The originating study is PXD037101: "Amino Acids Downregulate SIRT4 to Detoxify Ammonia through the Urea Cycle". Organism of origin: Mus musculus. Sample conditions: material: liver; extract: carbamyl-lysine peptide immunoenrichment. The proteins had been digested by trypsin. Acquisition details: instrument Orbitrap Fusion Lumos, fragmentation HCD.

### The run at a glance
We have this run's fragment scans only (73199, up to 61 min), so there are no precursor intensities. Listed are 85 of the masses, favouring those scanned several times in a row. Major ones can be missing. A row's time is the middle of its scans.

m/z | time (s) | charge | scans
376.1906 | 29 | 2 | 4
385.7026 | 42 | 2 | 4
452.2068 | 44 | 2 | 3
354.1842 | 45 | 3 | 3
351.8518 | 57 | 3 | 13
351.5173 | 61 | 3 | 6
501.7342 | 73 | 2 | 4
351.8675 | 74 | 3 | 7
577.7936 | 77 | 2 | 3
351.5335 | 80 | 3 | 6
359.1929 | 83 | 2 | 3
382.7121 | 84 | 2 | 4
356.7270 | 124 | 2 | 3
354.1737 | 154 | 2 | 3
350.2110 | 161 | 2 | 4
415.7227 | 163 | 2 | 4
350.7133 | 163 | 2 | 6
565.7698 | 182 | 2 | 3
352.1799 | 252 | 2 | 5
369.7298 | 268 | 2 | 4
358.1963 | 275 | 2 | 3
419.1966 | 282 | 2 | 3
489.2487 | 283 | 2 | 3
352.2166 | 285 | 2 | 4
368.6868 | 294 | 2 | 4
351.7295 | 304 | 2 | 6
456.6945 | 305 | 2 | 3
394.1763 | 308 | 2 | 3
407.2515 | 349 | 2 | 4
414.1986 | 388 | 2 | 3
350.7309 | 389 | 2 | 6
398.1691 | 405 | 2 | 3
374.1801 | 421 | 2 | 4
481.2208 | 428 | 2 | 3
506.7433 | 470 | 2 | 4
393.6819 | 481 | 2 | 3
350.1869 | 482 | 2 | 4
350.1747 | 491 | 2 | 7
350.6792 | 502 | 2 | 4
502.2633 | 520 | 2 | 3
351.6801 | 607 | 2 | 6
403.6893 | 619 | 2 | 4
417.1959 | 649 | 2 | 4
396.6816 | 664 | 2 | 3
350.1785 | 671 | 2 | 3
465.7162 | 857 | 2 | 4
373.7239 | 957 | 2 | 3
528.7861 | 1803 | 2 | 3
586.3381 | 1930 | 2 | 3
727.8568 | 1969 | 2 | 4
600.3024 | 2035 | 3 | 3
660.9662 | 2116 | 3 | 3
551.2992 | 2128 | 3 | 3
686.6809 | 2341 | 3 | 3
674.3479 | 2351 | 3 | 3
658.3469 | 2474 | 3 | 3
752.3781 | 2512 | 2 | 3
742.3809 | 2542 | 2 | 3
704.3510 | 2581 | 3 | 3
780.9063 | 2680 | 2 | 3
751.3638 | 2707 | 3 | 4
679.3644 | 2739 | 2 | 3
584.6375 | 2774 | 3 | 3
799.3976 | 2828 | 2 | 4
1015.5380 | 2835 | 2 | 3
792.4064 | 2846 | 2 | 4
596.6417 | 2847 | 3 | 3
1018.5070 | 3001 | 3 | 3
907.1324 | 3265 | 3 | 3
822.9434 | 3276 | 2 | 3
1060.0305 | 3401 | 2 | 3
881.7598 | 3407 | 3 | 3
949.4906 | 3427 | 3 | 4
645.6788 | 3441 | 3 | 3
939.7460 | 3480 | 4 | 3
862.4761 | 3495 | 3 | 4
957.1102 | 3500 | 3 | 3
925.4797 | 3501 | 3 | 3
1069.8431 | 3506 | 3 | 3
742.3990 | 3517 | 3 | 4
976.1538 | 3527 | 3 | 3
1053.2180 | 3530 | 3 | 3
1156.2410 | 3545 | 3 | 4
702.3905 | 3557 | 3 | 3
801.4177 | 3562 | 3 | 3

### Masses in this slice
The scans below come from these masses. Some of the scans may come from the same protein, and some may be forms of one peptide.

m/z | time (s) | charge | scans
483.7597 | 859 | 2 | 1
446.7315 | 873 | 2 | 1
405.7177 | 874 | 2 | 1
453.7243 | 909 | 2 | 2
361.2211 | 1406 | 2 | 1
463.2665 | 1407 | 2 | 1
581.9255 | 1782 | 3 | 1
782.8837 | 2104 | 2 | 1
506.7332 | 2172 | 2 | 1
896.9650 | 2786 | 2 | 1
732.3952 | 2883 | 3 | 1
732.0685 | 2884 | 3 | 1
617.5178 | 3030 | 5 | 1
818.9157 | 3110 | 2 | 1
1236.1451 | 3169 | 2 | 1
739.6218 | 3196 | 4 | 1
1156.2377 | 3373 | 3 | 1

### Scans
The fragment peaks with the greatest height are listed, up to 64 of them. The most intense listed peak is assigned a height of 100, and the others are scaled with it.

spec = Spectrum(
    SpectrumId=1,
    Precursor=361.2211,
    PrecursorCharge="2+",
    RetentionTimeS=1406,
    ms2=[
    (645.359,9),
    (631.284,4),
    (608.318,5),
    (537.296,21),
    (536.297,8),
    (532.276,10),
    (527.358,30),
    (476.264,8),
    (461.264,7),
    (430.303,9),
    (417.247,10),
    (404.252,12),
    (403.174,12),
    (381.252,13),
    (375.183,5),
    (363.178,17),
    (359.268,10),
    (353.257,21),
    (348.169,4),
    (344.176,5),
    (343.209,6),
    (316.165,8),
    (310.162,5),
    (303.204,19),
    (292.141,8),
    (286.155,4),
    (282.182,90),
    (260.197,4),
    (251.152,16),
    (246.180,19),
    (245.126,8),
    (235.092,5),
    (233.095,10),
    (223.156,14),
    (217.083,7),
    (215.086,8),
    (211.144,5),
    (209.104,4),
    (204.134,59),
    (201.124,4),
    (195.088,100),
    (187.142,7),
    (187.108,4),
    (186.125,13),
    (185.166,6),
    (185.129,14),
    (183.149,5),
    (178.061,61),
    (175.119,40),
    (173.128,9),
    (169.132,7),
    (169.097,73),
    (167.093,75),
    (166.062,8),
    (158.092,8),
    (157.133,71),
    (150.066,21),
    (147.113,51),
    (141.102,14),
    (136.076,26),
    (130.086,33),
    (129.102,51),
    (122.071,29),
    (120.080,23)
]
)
Fragment matches: {"147.11": "y1", "246.18": "y2", "359.27": "y3", "430.30": "y4", "527.36": "y5", "195.09": "b2", "292.14": "b3", "363.18": "b4", "476.26": "b5", "129.10": "y1-H2O", "130.09": "y1-NH3", "167.09": "a2", "282.18": "int PAL", "381.25": "int PALV"}
Best match: GHPALVK
Est. probability: 0.98
Other contenders: none
From: Kynurenine--oxoglutarate transaminase 3 (Kyat3, Q71RI9)

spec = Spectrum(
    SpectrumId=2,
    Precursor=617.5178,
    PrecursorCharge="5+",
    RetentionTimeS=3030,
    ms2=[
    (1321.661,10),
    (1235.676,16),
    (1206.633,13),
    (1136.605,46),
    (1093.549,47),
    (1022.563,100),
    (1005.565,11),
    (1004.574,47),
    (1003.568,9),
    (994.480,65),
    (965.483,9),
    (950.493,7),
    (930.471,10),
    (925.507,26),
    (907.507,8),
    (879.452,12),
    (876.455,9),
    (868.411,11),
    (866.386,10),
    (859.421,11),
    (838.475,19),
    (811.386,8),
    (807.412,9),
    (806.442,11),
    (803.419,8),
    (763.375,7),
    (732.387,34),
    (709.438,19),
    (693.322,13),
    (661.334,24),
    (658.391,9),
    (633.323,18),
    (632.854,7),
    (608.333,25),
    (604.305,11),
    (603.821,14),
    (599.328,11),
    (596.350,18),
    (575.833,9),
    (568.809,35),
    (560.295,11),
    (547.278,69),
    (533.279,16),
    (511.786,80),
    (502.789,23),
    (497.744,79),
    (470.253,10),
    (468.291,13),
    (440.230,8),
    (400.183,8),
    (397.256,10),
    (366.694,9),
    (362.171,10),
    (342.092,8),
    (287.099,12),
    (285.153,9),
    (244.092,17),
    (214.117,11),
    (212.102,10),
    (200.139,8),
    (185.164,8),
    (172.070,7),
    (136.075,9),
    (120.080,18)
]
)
Fragment matches: {"397.26": "y3", "468.29": "y4", "596.35": "y5", "709.44": "y6", "838.48": "y7", "925.51": "y8", "1022.56": "y9", "511.79": "y9++", "1136.61": "y10", "568.81": "y10++", "1235.68": "y11", "470.25": "b4", "732.39": "b6", "366.69": "b6++", "879.45": "b7", "440.23": "b7++", "994.48": "b8", "497.74": "b8++", "1093.55": "b9", "547.28": "b9++", "1206.63": "b10", "603.82": "b10++", "1321.66": "b11", "661.33": "b11++", "811.39": "b14++", "868.41": "b15++", "907.51": "y8-H2O", "560.30": "y10-NH3++", "930.47": "y17-H2O++", "965.48": "b17-H2O++", "172.07": "int GN", "212.10": "int NP", "214.12": "int VN", "244.09": "int DQ", "287.10": "int DGN", "362.17": "int VFD", "400.18": "int DGNI", "120.08": "imm F", "136.08": "imm Y"}
Best match: KGHFYVFDVLDQDGNIVNPSEIQAHLK
Est. probability: 0.99
Other contenders: none
From: Carnitine O-palmitoyltransferase 2, mitochondrial (Cpt2, P52825)

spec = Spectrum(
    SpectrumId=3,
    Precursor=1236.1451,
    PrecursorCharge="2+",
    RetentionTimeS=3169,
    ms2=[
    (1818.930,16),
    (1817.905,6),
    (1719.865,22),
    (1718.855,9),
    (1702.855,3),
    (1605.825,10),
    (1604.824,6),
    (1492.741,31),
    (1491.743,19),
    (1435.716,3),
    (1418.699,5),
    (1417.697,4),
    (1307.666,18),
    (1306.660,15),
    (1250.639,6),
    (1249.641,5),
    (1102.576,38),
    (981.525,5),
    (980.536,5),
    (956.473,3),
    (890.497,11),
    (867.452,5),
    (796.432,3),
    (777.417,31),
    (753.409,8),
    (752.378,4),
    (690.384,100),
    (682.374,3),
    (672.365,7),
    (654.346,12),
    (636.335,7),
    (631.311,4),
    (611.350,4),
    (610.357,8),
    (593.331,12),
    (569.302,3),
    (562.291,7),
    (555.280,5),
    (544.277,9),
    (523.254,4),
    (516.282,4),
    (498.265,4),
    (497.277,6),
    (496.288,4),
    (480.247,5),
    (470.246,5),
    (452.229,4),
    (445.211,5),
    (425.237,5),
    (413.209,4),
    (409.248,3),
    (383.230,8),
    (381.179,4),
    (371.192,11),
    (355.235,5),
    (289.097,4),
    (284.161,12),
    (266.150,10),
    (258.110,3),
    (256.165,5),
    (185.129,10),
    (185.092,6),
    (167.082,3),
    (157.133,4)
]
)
Fragment matches: {"409.25": "y3", "593.33": "y5", "690.38": "y6", "777.42": "y7", "890.50": "y8", "1102.58": "y10", "1249.64": "y11", "1306.66": "y12", "1491.74": "y14", "1604.82": "y15", "1718.86": "y16", "185.13": "b2", "256.17": "b3", "371.19": "b4", "555.28": "b6", "654.35": "b7", "753.41": "b8", "867.45": "b9", "980.54": "b10", "672.37": "y6-H2O", "1417.70": "y13-NH3", "636.34": "b7-H2O", "157.13": "a2", "167.08": "int PS-H2O", "185.09": "int PS", "258.11": "int AAD", "266.15": "int PSV-H2O", "284.16": "int PSV", "383.23": "int PSVV", "544.28": "int PPSYV", "610.36": "int PSVVNL", "1250.64": "y11 isotope", "1307.67": "y12 isotope", "1418.70": "y13-NH3 isotope", "1492.74": "y14 isotope", "1605.83": "y15 isotope"}
Best match: LAADPSVVNLGQGFPDISPPSYVK
Est. probability: 0.99
Other contenders: none
From: Kynurenine--oxoglutarate transaminase 3 (Kyat3, Q71RI9)

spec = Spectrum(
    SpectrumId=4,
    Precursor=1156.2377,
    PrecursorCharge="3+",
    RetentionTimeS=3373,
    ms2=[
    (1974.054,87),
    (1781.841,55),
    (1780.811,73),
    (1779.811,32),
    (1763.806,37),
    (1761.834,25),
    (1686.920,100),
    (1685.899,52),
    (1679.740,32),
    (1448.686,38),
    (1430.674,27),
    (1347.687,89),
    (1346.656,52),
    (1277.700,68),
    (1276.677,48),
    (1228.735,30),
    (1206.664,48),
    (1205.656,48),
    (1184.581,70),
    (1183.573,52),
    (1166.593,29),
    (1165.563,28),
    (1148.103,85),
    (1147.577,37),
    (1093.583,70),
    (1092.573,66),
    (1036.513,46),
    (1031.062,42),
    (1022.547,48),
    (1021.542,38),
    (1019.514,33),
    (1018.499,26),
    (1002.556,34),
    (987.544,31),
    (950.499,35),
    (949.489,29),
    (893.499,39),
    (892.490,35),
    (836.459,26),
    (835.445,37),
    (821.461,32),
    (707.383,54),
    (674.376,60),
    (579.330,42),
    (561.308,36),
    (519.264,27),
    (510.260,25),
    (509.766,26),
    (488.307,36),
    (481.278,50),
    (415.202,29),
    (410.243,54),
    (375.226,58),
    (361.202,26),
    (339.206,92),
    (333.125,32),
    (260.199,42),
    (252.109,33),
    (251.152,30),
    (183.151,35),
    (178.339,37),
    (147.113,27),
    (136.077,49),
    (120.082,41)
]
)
Fragment matches: {"147.11": "y1", "260.20": "y2", "375.23": "y3", "488.31": "y4", "674.38": "y5", "821.46": "y6", "892.49": "y7", "1021.54": "y8", "1092.57": "y9", "1205.66": "y10", "1276.68": "y11", "1686.92": "y15", "251.15": "b2", "579.33": "b5", "707.38": "b6", "835.45": "b7", "949.49": "b8", "1036.51": "b9", "1183.57": "b10", "1346.66": "b11", "1779.81": "b15", "361.20": "b3-H2O", "561.31": "b5-H2O", "1018.50": "b9-H2O", "509.77": "b9-H2O++", "1165.56": "b10-H2O", "1430.67": "b12-NH3", "1761.83": "b15-H2O", "333.13": "int TC(cam)A", "415.20": "int WID", "120.08": "imm F", "136.08": "imm Y", "893.50": "y7 isotope", "950.50": "b8 isotope", "1022.55": "y8 isotope", "1093.58": "y9 isotope", "1184.58": "b10 isotope", "1206.66": "y10 isotope", "1780.81": "b15 isotope"}
Best match: HLQTVQQNSFYTC(cam)ATPLQ(deam)AALAEAFWIDIK picked at isotope +1
Est. probability: 0.65
Other contenders: HLQTVQQNSFYTC(cam)ATPLQAALAEAFWIDIK picked at isotope +2 (0.20)
From: Kynurenine--oxoglutarate transaminase 3 (Kyat3, Q71RI9)

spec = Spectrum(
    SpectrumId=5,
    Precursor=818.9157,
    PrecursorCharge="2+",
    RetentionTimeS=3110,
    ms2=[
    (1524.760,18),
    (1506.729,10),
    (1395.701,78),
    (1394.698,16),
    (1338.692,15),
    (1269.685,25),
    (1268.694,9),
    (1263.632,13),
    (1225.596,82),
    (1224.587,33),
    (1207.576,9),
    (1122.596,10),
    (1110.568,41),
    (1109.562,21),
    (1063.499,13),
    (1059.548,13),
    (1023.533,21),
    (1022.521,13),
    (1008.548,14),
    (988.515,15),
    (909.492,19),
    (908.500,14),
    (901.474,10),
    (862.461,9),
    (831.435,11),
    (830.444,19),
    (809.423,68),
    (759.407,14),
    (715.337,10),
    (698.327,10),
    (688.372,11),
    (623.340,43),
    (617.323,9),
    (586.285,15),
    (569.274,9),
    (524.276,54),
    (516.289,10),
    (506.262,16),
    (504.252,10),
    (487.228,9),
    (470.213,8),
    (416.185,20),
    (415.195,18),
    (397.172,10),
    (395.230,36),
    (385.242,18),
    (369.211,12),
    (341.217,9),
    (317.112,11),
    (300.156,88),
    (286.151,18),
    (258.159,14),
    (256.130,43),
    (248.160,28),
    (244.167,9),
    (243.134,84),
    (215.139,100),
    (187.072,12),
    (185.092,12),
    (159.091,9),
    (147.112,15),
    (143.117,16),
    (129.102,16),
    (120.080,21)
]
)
Fragment matches: {"147.11": "y1", "248.16": "y2", "395.23": "y3", "524.28": "y4", "623.34": "y5", "809.42": "y6", "908.50": "y7", "1022.52": "y8", "1109.56": "y9", "1224.59": "y10", "1394.70": "y12", "243.13": "b2", "300.16": "b3", "129.10": "y1-H2O", "506.26": "y4-H2O", "1207.58": "y10-NH3", "1506.73": "y13-NH3", "215.14": "a2", "187.07": "int EG", "317.11": "int DSN", "415.20": "int WVE", "487.23": "int SNVW", "120.08": "imm F", "159.09": "imm W"}
Best match: IEGLDSNVWVEFTK
Est. probability: 0.99
Other contenders: none
From: Kynurenine--oxoglutarate transaminase 3 (Kyat3, Q71RI9)

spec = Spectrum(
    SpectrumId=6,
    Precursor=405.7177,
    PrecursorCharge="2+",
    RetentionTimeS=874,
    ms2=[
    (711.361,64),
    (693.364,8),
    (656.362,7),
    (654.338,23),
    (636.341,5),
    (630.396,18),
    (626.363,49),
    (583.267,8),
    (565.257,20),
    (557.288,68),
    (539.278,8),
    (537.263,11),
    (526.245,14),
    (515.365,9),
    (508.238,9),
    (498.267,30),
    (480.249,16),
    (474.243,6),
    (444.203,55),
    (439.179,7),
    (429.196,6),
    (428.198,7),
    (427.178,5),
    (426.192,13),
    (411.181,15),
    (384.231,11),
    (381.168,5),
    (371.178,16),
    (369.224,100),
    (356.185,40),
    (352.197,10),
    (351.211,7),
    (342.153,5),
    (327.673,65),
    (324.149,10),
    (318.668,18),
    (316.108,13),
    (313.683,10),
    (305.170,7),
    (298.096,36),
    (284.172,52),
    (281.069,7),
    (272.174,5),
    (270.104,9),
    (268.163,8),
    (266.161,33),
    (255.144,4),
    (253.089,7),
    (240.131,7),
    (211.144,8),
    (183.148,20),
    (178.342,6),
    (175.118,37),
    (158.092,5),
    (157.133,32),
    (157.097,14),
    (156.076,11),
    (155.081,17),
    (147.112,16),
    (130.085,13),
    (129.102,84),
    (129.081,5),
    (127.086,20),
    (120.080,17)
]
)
Fragment matches: {"147.11": "y1", "284.17": "y2", "444.20": "y3", "557.29": "y4", "654.34": "y5", "327.67": "y5++", "711.36": "y6", "356.19": "y6++", "157.10": "b2", "130.09": "y1-NH3", "266.16": "y2-H2O", "426.19": "y3-H2O", "427.18": "y3-NH3", "539.28": "y4-H2O", "129.10": "a2", "268.16": "int GPL", "371.18": "int PLC(cam)", "411.18": "int LC(cam)H", "428.20": "int GPLC(cam)"}
Best match: VGPLC(cam)HK
Est. probability: 0.99
Other contenders: none
From: Ubiquitin-like modifier-activating enzyme 7 (Uba7, Q9DBK7)

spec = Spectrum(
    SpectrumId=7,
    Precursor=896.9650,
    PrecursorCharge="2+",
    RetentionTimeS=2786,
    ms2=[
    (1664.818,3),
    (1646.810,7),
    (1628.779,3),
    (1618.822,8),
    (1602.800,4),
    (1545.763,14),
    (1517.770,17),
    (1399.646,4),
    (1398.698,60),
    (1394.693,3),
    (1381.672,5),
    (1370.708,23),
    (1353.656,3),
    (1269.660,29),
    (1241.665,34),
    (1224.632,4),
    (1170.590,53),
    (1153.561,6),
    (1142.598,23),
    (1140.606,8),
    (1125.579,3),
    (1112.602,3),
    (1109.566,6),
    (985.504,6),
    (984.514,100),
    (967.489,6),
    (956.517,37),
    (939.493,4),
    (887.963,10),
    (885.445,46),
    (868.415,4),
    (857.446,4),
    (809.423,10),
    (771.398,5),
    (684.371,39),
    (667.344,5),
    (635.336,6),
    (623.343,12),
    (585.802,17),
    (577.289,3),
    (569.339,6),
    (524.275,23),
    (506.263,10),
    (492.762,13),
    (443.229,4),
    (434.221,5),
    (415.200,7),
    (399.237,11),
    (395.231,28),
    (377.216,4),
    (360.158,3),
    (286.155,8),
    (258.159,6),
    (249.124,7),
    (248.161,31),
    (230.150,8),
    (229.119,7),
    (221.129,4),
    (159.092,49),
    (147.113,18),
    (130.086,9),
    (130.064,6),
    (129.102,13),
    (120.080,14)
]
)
Against scan 5, the neutral mass is about 156.10 Da heavier. Recurring here: scan 5's y1, y2, y3, y4, y5, y6, y9 and y12. Shifted by that mass: that scan's b2 to 399.24 (b3 here).
Fragment matches: {"147.11": "y1", "248.16": "y2", "395.23": "y3", "524.28": "y4", "623.34": "y5", "809.42": "y6", "1109.57": "y9", "1394.69": "y12", "399.24": "b3", "569.34": "b5", "684.37": "b6", "771.40": "b7", "885.45": "b8", "443.23": "b8++", "984.51": "b9", "492.76": "b9++", "1170.59": "b10", "585.80": "b10++", "1269.66": "b11", "635.34": "b11++", "1398.70": "b12", "1545.76": "b13", "1646.81": "b14", "129.10": "y1-H2O", "130.09": "y1-NH3", "230.15": "y2-H2O", "377.22": "y3-H2O", "506.26": "y4-H2O", "1618.82": "y14-H2O", "667.34": "b6-NH3", "868.42": "b8-NH3", "434.22": "b8-H2O++", "967.49": "b9-NH3", "1153.56": "b10-NH3", "577.29": "b10-NH3++", "1381.67": "b12-NH3", "857.45": "a8", "956.52": "a9", "1142.60": "a10", "1241.67": "a11", "1370.71": "a12", "1517.77": "a13", "887.96": "precursor-H2O++", "221.13": "int FT-CO", "229.12": "int LD", "249.12": "int FT", "258.16": "int VW-CO", "286.16": "int VW", "415.20": "int WVE", "120.08": "imm F", "159.09": "imm W"}
Best match: RIEGLDSNVWVEFTK
Est. probability: 0.99
Other contenders: none
From: Kynurenine--oxoglutarate transaminase 3 (Kyat3, Q71RI9)

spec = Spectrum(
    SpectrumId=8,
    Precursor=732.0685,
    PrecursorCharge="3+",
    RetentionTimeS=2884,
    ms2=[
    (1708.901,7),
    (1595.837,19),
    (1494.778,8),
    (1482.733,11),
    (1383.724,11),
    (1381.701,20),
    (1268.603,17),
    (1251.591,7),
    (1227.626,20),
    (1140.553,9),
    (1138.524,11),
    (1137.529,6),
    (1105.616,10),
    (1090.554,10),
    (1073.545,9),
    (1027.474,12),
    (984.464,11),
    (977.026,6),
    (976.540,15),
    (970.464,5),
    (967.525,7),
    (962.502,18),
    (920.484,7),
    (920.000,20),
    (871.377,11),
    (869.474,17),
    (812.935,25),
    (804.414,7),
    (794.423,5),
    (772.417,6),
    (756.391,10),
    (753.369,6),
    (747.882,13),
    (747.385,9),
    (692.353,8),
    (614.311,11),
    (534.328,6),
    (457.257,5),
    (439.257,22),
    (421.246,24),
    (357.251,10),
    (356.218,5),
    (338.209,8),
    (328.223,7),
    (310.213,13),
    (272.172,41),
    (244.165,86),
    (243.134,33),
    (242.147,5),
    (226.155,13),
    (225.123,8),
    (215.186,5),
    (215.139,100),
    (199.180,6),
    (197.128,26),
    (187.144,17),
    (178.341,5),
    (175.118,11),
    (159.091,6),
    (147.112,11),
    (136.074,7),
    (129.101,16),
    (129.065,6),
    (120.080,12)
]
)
Fragment matches: {"147.11": "y1", "244.17": "y2", "357.25": "y3", "804.41": "y7", "962.50": "y9", "1090.55": "y10", "1227.63": "y11", "614.31": "y11++", "1383.72": "y13", "692.35": "y13++", "756.39": "y14++", "812.94": "y15++", "869.47": "y16++", "920.00": "y17++", "976.54": "y18++", "243.13": "b2", "356.22": "b3", "457.26": "b4", "129.10": "y1-H2O", "226.16": "y2-H2O", "1073.55": "y10-NH3", "747.39": "y14-H2O++", "747.88": "y14-NH3++", "967.53": "y18-H2O++", "225.12": "b2-H2O", "338.21": "b3-H2O", "439.26": "b4-H2O", "215.14": "a2", "328.22": "a3", "120.08": "imm F"}
Best match: EILTLLQGVHQGTGFQDIPK
Est. probability: 0.99
Other contenders: none
From: Translin (Tsn, Q62348)

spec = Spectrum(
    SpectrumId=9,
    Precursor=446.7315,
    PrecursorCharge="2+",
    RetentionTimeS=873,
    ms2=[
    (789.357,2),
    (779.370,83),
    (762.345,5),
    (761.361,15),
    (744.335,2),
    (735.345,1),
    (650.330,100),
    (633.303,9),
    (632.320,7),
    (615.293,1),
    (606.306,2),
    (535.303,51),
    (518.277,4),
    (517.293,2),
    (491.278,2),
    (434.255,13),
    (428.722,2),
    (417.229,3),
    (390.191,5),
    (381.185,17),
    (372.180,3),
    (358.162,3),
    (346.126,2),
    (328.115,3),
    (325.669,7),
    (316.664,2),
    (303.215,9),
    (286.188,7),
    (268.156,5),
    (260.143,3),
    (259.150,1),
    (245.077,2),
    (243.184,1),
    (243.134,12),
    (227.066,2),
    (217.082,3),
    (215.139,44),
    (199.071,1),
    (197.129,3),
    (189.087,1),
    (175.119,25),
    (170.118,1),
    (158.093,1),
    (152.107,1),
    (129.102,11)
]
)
Fragment matches: {"175.12": "y1", "303.22": "y2", "434.26": "y3", "535.30": "y4", "268.16": "y4++", "650.33": "y5", "325.67": "y5++", "779.37": "y6", "390.19": "y6++", "243.13": "b2", "358.16": "b3", "158.09": "y1-NH3", "286.19": "y2-NH3", "417.23": "y3-NH3", "517.29": "y4-H2O", "518.28": "y4-NH3", "259.15": "y4-H2O++", "632.32": "y5-H2O", "633.30": "y5-NH3", "316.66": "y5-H2O++", "761.36": "y6-H2O", "762.35": "y6-NH3", "381.19": "y6-H2O++", "215.14": "a2", "189.09": "int DT-CO", "199.07": "int DT-H2O", "217.08": "int DT", "227.07": "int ED-H2O", "245.08": "int ED", "260.14": "int MK", "328.12": "int EDT-H2O", "346.13": "int EDT"}
Best match: LEDTMKR
Est. probability: 0.99
Other contenders: none
From: Carnitine O-palmitoyltransferase 2, mitochondrial (Cpt2, P52825)

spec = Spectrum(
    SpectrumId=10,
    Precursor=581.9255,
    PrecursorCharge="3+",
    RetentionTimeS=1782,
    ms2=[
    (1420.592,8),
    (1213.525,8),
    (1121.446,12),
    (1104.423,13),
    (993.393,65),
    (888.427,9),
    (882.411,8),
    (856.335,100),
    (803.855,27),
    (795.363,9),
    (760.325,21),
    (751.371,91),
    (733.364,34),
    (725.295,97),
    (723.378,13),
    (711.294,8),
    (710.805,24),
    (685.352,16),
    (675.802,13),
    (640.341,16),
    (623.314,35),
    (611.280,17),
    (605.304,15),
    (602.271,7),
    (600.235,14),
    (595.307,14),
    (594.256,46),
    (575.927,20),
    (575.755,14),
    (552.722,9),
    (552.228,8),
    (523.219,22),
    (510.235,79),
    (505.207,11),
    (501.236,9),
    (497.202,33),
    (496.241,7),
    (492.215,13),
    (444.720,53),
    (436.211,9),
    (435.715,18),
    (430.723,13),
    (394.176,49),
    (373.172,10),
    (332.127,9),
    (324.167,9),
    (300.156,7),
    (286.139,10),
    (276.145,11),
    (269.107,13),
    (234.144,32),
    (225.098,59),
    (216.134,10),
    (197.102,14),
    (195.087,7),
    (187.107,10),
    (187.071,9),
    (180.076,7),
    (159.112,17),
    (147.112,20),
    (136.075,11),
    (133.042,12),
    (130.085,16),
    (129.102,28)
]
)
Fragment matches: {"147.11": "y1", "234.14": "y2", "394.18": "y3", "523.22": "y4", "594.26": "y5", "725.30": "y6", "856.34": "y7", "993.39": "y8", "497.20": "y8++", "1121.45": "y9", "1420.59": "y12", "710.81": "y12++", "803.86": "y14++", "225.10": "b2", "324.17": "b3", "510.24": "b5", "623.31": "b6", "751.37": "b7", "888.43": "b8", "444.72": "b8++", "575.76": "b10++", "611.28": "b11++", "675.80": "b12++", "129.10": "y1-H2O", "130.09": "y1-NH3", "216.13": "y2-H2O", "505.21": "y4-H2O", "1104.42": "y9-NH3", "552.23": "y9-H2O++", "552.72": "y9-NH3++", "492.22": "b5-H2O", "605.30": "b6-H2O", "733.36": "b7-H2O", "435.72": "b8-H2O++", "436.21": "b8-NH3++", "501.24": "b9-H2O++", "602.27": "b11-H2O++", "197.10": "a2", "723.38": "a7", "575.93": "precursor-H2O+++", "159.11": "int SV-CO", "187.07": "int GE", "187.11": "int SV", "269.11": "int HM", "286.14": "int VGE", "300.16": "int GEL", "332.13": "int MAE", "373.17": "int SVGE", "133.04": "imm C(cam)"}
Best match: HSVGELQHMMAEC(cam)SK
Est. probability: 0.99
Other contenders: none
From: Carnitine O-palmitoyltransferase 2, mitochondrial (Cpt2, P52825)

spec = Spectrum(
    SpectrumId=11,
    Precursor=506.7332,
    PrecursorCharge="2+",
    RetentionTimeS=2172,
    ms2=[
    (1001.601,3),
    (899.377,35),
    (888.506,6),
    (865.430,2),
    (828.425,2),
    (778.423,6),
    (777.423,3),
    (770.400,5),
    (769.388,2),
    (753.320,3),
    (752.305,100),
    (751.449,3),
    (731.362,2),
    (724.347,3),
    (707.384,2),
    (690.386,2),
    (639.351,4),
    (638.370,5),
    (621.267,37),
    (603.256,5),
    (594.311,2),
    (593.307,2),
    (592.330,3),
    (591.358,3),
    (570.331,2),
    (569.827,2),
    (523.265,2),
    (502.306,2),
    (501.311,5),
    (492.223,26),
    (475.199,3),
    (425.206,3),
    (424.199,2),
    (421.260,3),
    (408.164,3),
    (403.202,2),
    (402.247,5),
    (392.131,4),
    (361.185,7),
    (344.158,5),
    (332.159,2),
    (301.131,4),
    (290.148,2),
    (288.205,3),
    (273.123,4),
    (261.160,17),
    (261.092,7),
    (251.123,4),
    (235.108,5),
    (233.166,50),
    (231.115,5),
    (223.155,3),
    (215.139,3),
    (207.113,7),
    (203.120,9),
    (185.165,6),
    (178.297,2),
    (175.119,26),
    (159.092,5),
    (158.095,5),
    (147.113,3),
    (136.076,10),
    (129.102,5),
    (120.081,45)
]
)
Fragment matches: {"175.12": "y1", "290.15": "y2", "361.19": "y3", "492.22": "y4", "621.27": "y5", "752.31": "y6", "899.38": "y7", "261.16": "b2", "158.10": "y1-NH3", "273.12": "y2-NH3", "344.16": "y3-NH3", "475.20": "y4-NH3", "603.26": "y5-H2O", "233.17": "a2", "261.09": "int ME", "392.13": "int MEM", "120.08": "imm F"}
Best match: LFMEMADR
Est. probability: 0.99
Other contenders: none
From: Alpha-N-acetylgalactosaminidase (Naga, Q9QWR8)

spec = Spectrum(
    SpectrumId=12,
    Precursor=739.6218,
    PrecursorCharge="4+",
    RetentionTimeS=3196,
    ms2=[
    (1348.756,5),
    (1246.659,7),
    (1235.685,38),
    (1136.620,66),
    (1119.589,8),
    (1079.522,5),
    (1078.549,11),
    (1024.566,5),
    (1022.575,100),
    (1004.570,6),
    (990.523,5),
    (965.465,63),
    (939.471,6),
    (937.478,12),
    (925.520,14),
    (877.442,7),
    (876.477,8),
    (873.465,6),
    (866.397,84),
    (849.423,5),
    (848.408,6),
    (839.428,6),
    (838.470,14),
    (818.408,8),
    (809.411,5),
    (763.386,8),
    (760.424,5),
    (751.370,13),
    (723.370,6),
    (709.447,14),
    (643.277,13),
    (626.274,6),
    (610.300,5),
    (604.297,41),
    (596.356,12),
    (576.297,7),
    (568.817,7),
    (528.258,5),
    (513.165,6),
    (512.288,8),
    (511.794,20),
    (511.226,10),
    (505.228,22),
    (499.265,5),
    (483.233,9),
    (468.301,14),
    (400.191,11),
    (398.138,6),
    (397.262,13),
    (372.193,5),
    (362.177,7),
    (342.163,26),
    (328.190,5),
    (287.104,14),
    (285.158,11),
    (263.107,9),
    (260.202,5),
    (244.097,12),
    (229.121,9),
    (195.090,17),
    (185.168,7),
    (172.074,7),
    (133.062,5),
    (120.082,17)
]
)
Compared with scan 2, the neutral mass is about 128.09 Da lighter. Shared peaks include that scan's y6, y7, y8, y9, y9++, y10, y10++ and y11. Moved by the same mass: that scan's b4 to 342.16 (b3 here), b6 to 604.30 (b5 here), b7 to 751.37 (b6 here), b8 to 866.40 (b7 here), b9 to 965.47 (b8 here).
Fragment matches: {"260.20": "y2", "397.26": "y3", "468.30": "y4", "596.36": "y5", "709.45": "y6", "838.47": "y7", "925.52": "y8", "1022.58": "y9", "511.79": "y9++", "1136.62": "y10", "568.82": "y10++", "1235.69": "y11", "1348.76": "y12", "760.42": "y14++", "939.47": "y17++", "195.09": "b2", "342.16": "b3", "505.23": "b4", "604.30": "b5", "751.37": "b6", "866.40": "b7", "965.47": "b8", "483.23": "b8++", "1078.55": "b9", "1004.57": "y9-H2O", "1119.59": "y10-NH3", "809.41": "y15-NH3++", "873.47": "y16-NH3++", "576.30": "a5", "723.37": "a6", "172.07": "int GN", "229.12": "int LD", "244.10": "int DQ", "263.11": "int FD", "285.16": "int GNI", "287.10": "int DGN", "328.19": "int DVL", "362.18": "int VFD", "120.08": "imm F"}
Best match: GHFYVFDVLDQDGNIVNPSEIQAHLK
Est. probability: 0.99
Other contenders: none
From: Carnitine O-palmitoyltransferase 2, mitochondrial (Cpt2, P52825)

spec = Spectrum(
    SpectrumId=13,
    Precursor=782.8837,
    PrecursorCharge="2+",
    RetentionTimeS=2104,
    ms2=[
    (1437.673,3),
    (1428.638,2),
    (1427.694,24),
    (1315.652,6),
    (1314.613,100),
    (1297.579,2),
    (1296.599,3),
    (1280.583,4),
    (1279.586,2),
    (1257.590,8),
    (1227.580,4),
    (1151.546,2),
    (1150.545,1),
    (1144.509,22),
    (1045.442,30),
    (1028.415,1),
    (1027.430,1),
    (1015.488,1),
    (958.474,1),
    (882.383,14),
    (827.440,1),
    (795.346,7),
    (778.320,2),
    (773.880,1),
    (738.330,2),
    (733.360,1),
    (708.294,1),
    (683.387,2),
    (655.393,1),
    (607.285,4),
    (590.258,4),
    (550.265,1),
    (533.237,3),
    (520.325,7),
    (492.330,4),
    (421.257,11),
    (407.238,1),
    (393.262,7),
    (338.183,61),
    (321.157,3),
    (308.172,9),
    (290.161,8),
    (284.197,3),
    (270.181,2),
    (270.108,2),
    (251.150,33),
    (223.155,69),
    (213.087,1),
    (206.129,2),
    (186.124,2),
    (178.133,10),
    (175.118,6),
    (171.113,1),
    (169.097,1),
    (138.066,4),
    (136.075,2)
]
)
Fragment matches: {"175.12": "y1", "338.18": "y2", "550.27": "y4", "607.29": "y5", "738.33": "y6", "795.35": "y7", "882.38": "y8", "1045.44": "y9", "1144.51": "y10", "1257.59": "y11", "1314.61": "y12", "1427.69": "y13", "251.15": "b2", "308.17": "b3", "421.26": "b4", "520.33": "b5", "683.39": "b6", "827.44": "b8", "958.47": "b9", "1227.58": "b12", "321.16": "y2-NH3", "533.24": "y4-NH3", "590.26": "y5-NH3", "778.32": "y7-NH3", "1027.43": "y9-H2O", "1028.42": "y9-NH3", "1296.60": "y12-H2O", "1297.58": "y12-NH3", "290.16": "b3-H2O", "223.16": "a2", "393.26": "a4", "492.33": "a5", "655.39": "a6", "773.88": "precursor-H2O++", "171.11": "int IG", "213.09": "int PD", "270.11": "int GPD", "270.18": "int GLV", "284.20": "int IGL", "136.08": "imm Y"}
Best match: HIGLVYSGMGPDYR
Est. probability: 0.99
Other contenders: none
From: Proteasome subunit alpha type-2 (Psma2, P49722)

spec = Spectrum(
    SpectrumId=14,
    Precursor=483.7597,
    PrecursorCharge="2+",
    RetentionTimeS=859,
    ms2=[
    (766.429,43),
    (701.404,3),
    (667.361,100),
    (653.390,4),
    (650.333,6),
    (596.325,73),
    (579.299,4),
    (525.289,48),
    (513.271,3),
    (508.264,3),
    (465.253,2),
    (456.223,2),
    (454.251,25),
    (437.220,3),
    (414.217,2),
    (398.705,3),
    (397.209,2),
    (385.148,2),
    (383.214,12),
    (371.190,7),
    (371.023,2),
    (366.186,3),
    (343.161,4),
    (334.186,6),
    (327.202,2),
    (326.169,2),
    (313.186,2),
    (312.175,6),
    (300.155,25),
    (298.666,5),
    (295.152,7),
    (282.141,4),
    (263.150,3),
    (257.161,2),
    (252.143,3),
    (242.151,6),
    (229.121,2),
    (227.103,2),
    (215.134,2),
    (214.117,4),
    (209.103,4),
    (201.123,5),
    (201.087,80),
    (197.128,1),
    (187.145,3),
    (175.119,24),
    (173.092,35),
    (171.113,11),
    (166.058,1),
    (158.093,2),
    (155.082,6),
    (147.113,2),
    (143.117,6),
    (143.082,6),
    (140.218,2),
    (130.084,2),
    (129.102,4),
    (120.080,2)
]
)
Fragment matches: {"175.12": "y1", "312.18": "y2", "383.21": "y3", "454.25": "y4", "525.29": "y5", "263.15": "y5++", "596.33": "y6", "298.67": "y6++", "667.36": "y7", "334.19": "y7++", "766.43": "y8", "201.09": "b2", "300.16": "b3", "371.19": "b4", "513.27": "b6", "158.09": "y1-NH3", "295.15": "y2-NH3", "366.19": "y3-NH3", "437.22": "y4-NH3", "508.26": "y5-NH3", "579.30": "y6-NH3", "650.33": "y7-NH3", "282.14": "b3-H2O", "173.09": "a2", "143.08": "int AA", "143.12": "int VA-CO", "171.11": "int VA", "209.10": "int AH", "214.12": "int AAA", "242.15": "int VAA", "313.19": "int VAAA"}
Best match: AEVAAAAAHR
Est. probability: 0.99
Other contenders: none
From: Ubiquitin-like modifier-activating enzyme 7 (Uba7, Q9DBK7)

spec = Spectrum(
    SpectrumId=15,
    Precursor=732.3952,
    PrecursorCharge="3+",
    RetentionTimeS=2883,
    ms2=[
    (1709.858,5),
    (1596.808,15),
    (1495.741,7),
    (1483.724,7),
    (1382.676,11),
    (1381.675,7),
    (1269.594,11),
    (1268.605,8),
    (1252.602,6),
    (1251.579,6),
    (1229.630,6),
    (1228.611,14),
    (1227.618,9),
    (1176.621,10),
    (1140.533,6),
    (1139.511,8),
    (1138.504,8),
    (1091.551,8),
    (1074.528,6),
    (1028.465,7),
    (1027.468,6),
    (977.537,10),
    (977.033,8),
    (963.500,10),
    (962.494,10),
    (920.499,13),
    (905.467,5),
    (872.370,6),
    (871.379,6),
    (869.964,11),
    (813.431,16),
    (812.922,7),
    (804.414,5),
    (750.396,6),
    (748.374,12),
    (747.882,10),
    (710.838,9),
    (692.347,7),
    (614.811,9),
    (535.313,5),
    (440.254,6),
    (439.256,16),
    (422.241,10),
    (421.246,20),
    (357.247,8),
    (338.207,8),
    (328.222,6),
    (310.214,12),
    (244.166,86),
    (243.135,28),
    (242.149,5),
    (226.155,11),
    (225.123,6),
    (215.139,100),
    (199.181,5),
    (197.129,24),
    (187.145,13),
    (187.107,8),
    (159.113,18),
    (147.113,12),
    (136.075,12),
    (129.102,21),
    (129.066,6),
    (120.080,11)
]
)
Compared with scan 8, this peptide measures about 0.98 Da heavier. Recurring here: scan 8's b2, y1, y2, y3, y7 and y9. Shifted by that mass, divided by the ion's charge: scan 8's y10 to 1091.55, y11 to 1228.61, y11++ to 614.81, y15++ to 813.43, y16++ to 869.96.
Fragment matches: {"147.11": "y1", "244.17": "y2", "357.25": "y3", "804.41": "y7", "905.47": "y8", "962.49": "y9", "1091.55": "y10", "1228.61": "y11", "614.81": "y11++", "813.43": "y15++", "869.96": "y16++", "920.50": "y17++", "977.03": "y18++", "243.14": "b2", "129.10": "y1-H2O", "226.16": "y2-H2O", "1074.53": "y10-NH3", "1495.74": "y14-NH3", "747.88": "y14-H2O++", "748.37": "y14-NH3++", "225.12": "b2-H2O", "338.21": "b3-H2O", "439.26": "b4-H2O", "215.14": "a2", "328.22": "a3", "242.15": "int LQ", "120.08": "imm F", "963.50": "y9 isotope", "977.54": "y18++ isotope"}
Best match: EILTLLQGVHQ(deam)GTGFQDIPK
Est. probability: 0.85
Other contenders: EILTLLQ(deam)GVHQGTGFQDIPK (0.10)
From: Translin (Tsn, Q62348)

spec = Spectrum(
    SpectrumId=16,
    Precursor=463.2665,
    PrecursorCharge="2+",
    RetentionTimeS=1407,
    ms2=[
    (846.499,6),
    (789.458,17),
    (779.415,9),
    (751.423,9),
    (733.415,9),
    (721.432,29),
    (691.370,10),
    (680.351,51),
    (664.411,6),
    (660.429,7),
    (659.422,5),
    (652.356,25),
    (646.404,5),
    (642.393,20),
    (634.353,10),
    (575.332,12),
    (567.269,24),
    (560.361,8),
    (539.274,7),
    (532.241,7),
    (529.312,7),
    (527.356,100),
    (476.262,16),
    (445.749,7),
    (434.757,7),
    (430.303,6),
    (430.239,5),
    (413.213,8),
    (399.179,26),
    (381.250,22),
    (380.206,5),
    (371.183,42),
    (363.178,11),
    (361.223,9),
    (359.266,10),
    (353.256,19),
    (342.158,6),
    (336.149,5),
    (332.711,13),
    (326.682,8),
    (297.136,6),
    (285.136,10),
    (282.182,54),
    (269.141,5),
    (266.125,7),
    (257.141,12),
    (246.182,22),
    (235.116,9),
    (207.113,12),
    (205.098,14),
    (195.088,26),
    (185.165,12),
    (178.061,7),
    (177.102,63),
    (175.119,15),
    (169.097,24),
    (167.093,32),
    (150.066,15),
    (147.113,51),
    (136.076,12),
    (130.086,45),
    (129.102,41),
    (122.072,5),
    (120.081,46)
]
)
Relative to scan 1, the neutral mass is about 204.09 Da heavier. The peaks in common include that scan's y1, y2, y3, y4 and y5. Shifted by that mass: that scan's b2 to 399.18 (b4 here), b4 to 567.27 (b6 here), b5 to 680.35 (b7 here).
Fragment matches: {"147.11": "y1", "246.18": "y2", "359.27": "y3", "430.30": "y4", "527.36": "y5", "664.41": "y6", "332.71": "y6++", "721.43": "y7", "361.22": "y7++", "434.76": "y8++", "205.10": "b2", "399.18": "b4", "567.27": "b6", "680.35": "b7", "779.42": "b8", "129.10": "y1-H2O", "130.09": "y1-NH3", "177.10": "a2", "371.18": "a4", "539.27": "a6", "652.36": "a7", "751.42": "a8", "167.09": "int GH-CO", "169.10": "int PA", "195.09": "int GH", "282.18": "int PAL", "342.16": "int FGH", "363.18": "int GHPA", "381.25": "int PALV", "120.08": "imm F"}
Best match: GFGHPALVK
Est. probability: 0.99
Other contenders: none
From: Kynurenine--oxoglutarate transaminase 3 (Kyat3, Q71RI9)

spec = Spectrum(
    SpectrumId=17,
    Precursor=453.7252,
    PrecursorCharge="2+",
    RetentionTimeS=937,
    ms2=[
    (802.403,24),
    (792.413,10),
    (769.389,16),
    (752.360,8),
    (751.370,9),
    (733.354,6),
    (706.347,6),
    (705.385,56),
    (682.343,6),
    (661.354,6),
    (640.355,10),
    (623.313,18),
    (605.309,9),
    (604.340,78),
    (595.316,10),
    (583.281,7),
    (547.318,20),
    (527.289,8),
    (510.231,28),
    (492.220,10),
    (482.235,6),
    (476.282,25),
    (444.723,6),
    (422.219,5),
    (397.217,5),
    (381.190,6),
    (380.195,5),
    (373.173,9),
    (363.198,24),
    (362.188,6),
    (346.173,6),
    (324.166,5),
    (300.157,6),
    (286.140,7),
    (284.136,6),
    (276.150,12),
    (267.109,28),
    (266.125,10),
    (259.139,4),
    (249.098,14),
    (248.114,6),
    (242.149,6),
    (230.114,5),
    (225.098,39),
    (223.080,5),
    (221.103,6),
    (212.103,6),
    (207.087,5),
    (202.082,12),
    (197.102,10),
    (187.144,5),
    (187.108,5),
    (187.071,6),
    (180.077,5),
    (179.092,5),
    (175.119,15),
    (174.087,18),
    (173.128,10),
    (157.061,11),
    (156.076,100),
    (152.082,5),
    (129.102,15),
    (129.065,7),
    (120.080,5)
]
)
Compared with scan 10, the neutral mass is about 837.32 Da lighter. The peaks in common include that scan's b2, b3, b5, b6 and b7. Moved by the same mass: that scan's y8 to 156.08 (y1 here), y12 to 583.28 (y5 here).
Fragment matches: {"156.08": "y1", "284.14": "y2", "397.22": "y3", "583.28": "y5", "682.34": "y6", "769.39": "y7", "225.10": "b2", "324.17": "b3", "381.19": "b4", "510.23": "b5", "623.31": "b6", "751.37": "b7", "266.13": "y2-H2O", "267.11": "y2-NH3", "380.20": "y3-NH3", "752.36": "y7-NH3", "207.09": "b2-H2O", "492.22": "b5-H2O", "605.31": "b6-H2O", "733.35": "b7-H2O", "197.10": "a2", "482.24": "a5", "595.32": "a6", "444.72": "precursor-H2O++", "286.14": "int VGE", "300.16": "int GEL", "373.17": "int SVGE"}
Best match: HSVGELQH
Est. probability: 0.99
Other contenders: none
From: Carnitine O-palmitoyltransferase 2, mitochondrial (Cpt2, P52825)

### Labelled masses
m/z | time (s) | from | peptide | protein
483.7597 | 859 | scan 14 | AEVAAAAAHR | Uba7
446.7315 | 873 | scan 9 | LEDTMKR | Cpt2
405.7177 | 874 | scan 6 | VGPLC(cam)HK | Uba7
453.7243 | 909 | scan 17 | HSVGELQH | Cpt2
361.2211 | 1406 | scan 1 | GHPALVK | Kyat3
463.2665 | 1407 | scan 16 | GFGHPALVK | Kyat3
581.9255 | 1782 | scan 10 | HSVGELQHMMAEC(cam)SK | Cpt2
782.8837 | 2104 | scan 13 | HIGLVYSGMGPDYR | Psma2
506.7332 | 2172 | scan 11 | LFMEMADR | Naga
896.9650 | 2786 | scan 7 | RIEGLDSNVWVEFTK | Kyat3
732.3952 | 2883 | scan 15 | EILTLLQGVHQ(deam)GTGFQDIPK (site uncertain) | Tsn
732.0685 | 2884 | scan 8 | EILTLLQGVHQGTGFQDIPK | Tsn
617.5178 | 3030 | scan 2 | KGHFYVFDVLDQDGNIVNPSEIQAHLK | Cpt2
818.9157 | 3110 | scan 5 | IEGLDSNVWVEFTK | Kyat3
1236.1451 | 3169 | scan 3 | LAADPSVVNLGQGFPDISPPSYVK | Kyat3
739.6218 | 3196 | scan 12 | GHFYVFDVLDQDGNIVNPSEIQAHLK | Cpt2
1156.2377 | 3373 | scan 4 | HLQTVQQNSFYTC(cam)ATPLQ(deam)AALAEAFWIDIK picked at isotope +1 (uncertain) | Kyat3

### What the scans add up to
- Scans 1, 3, 4, 5, 7 and 16: 6 peptides of Kynurenine--oxoglutarate transaminase 3 (Kyat3, Q71RI9). These scans cover residues 45-83, 101-109 and 302-331 of its 455 residues.
- Scans 2, 9, 10, 12 and 17: 5 peptides of Carnitine O-palmitoyltransferase 2, mitochondrial (Cpt2, P52825). These scans cover residues 57-63, 248-274 and 523-537 of its 658 residues.
- Scans 6 and 14: 2 peptides of Ubiquitin-like modifier-activating enzyme 7 (Uba7, Q9DBK7). These scans cover residues 126-132 and 480-489 of its 977 residues.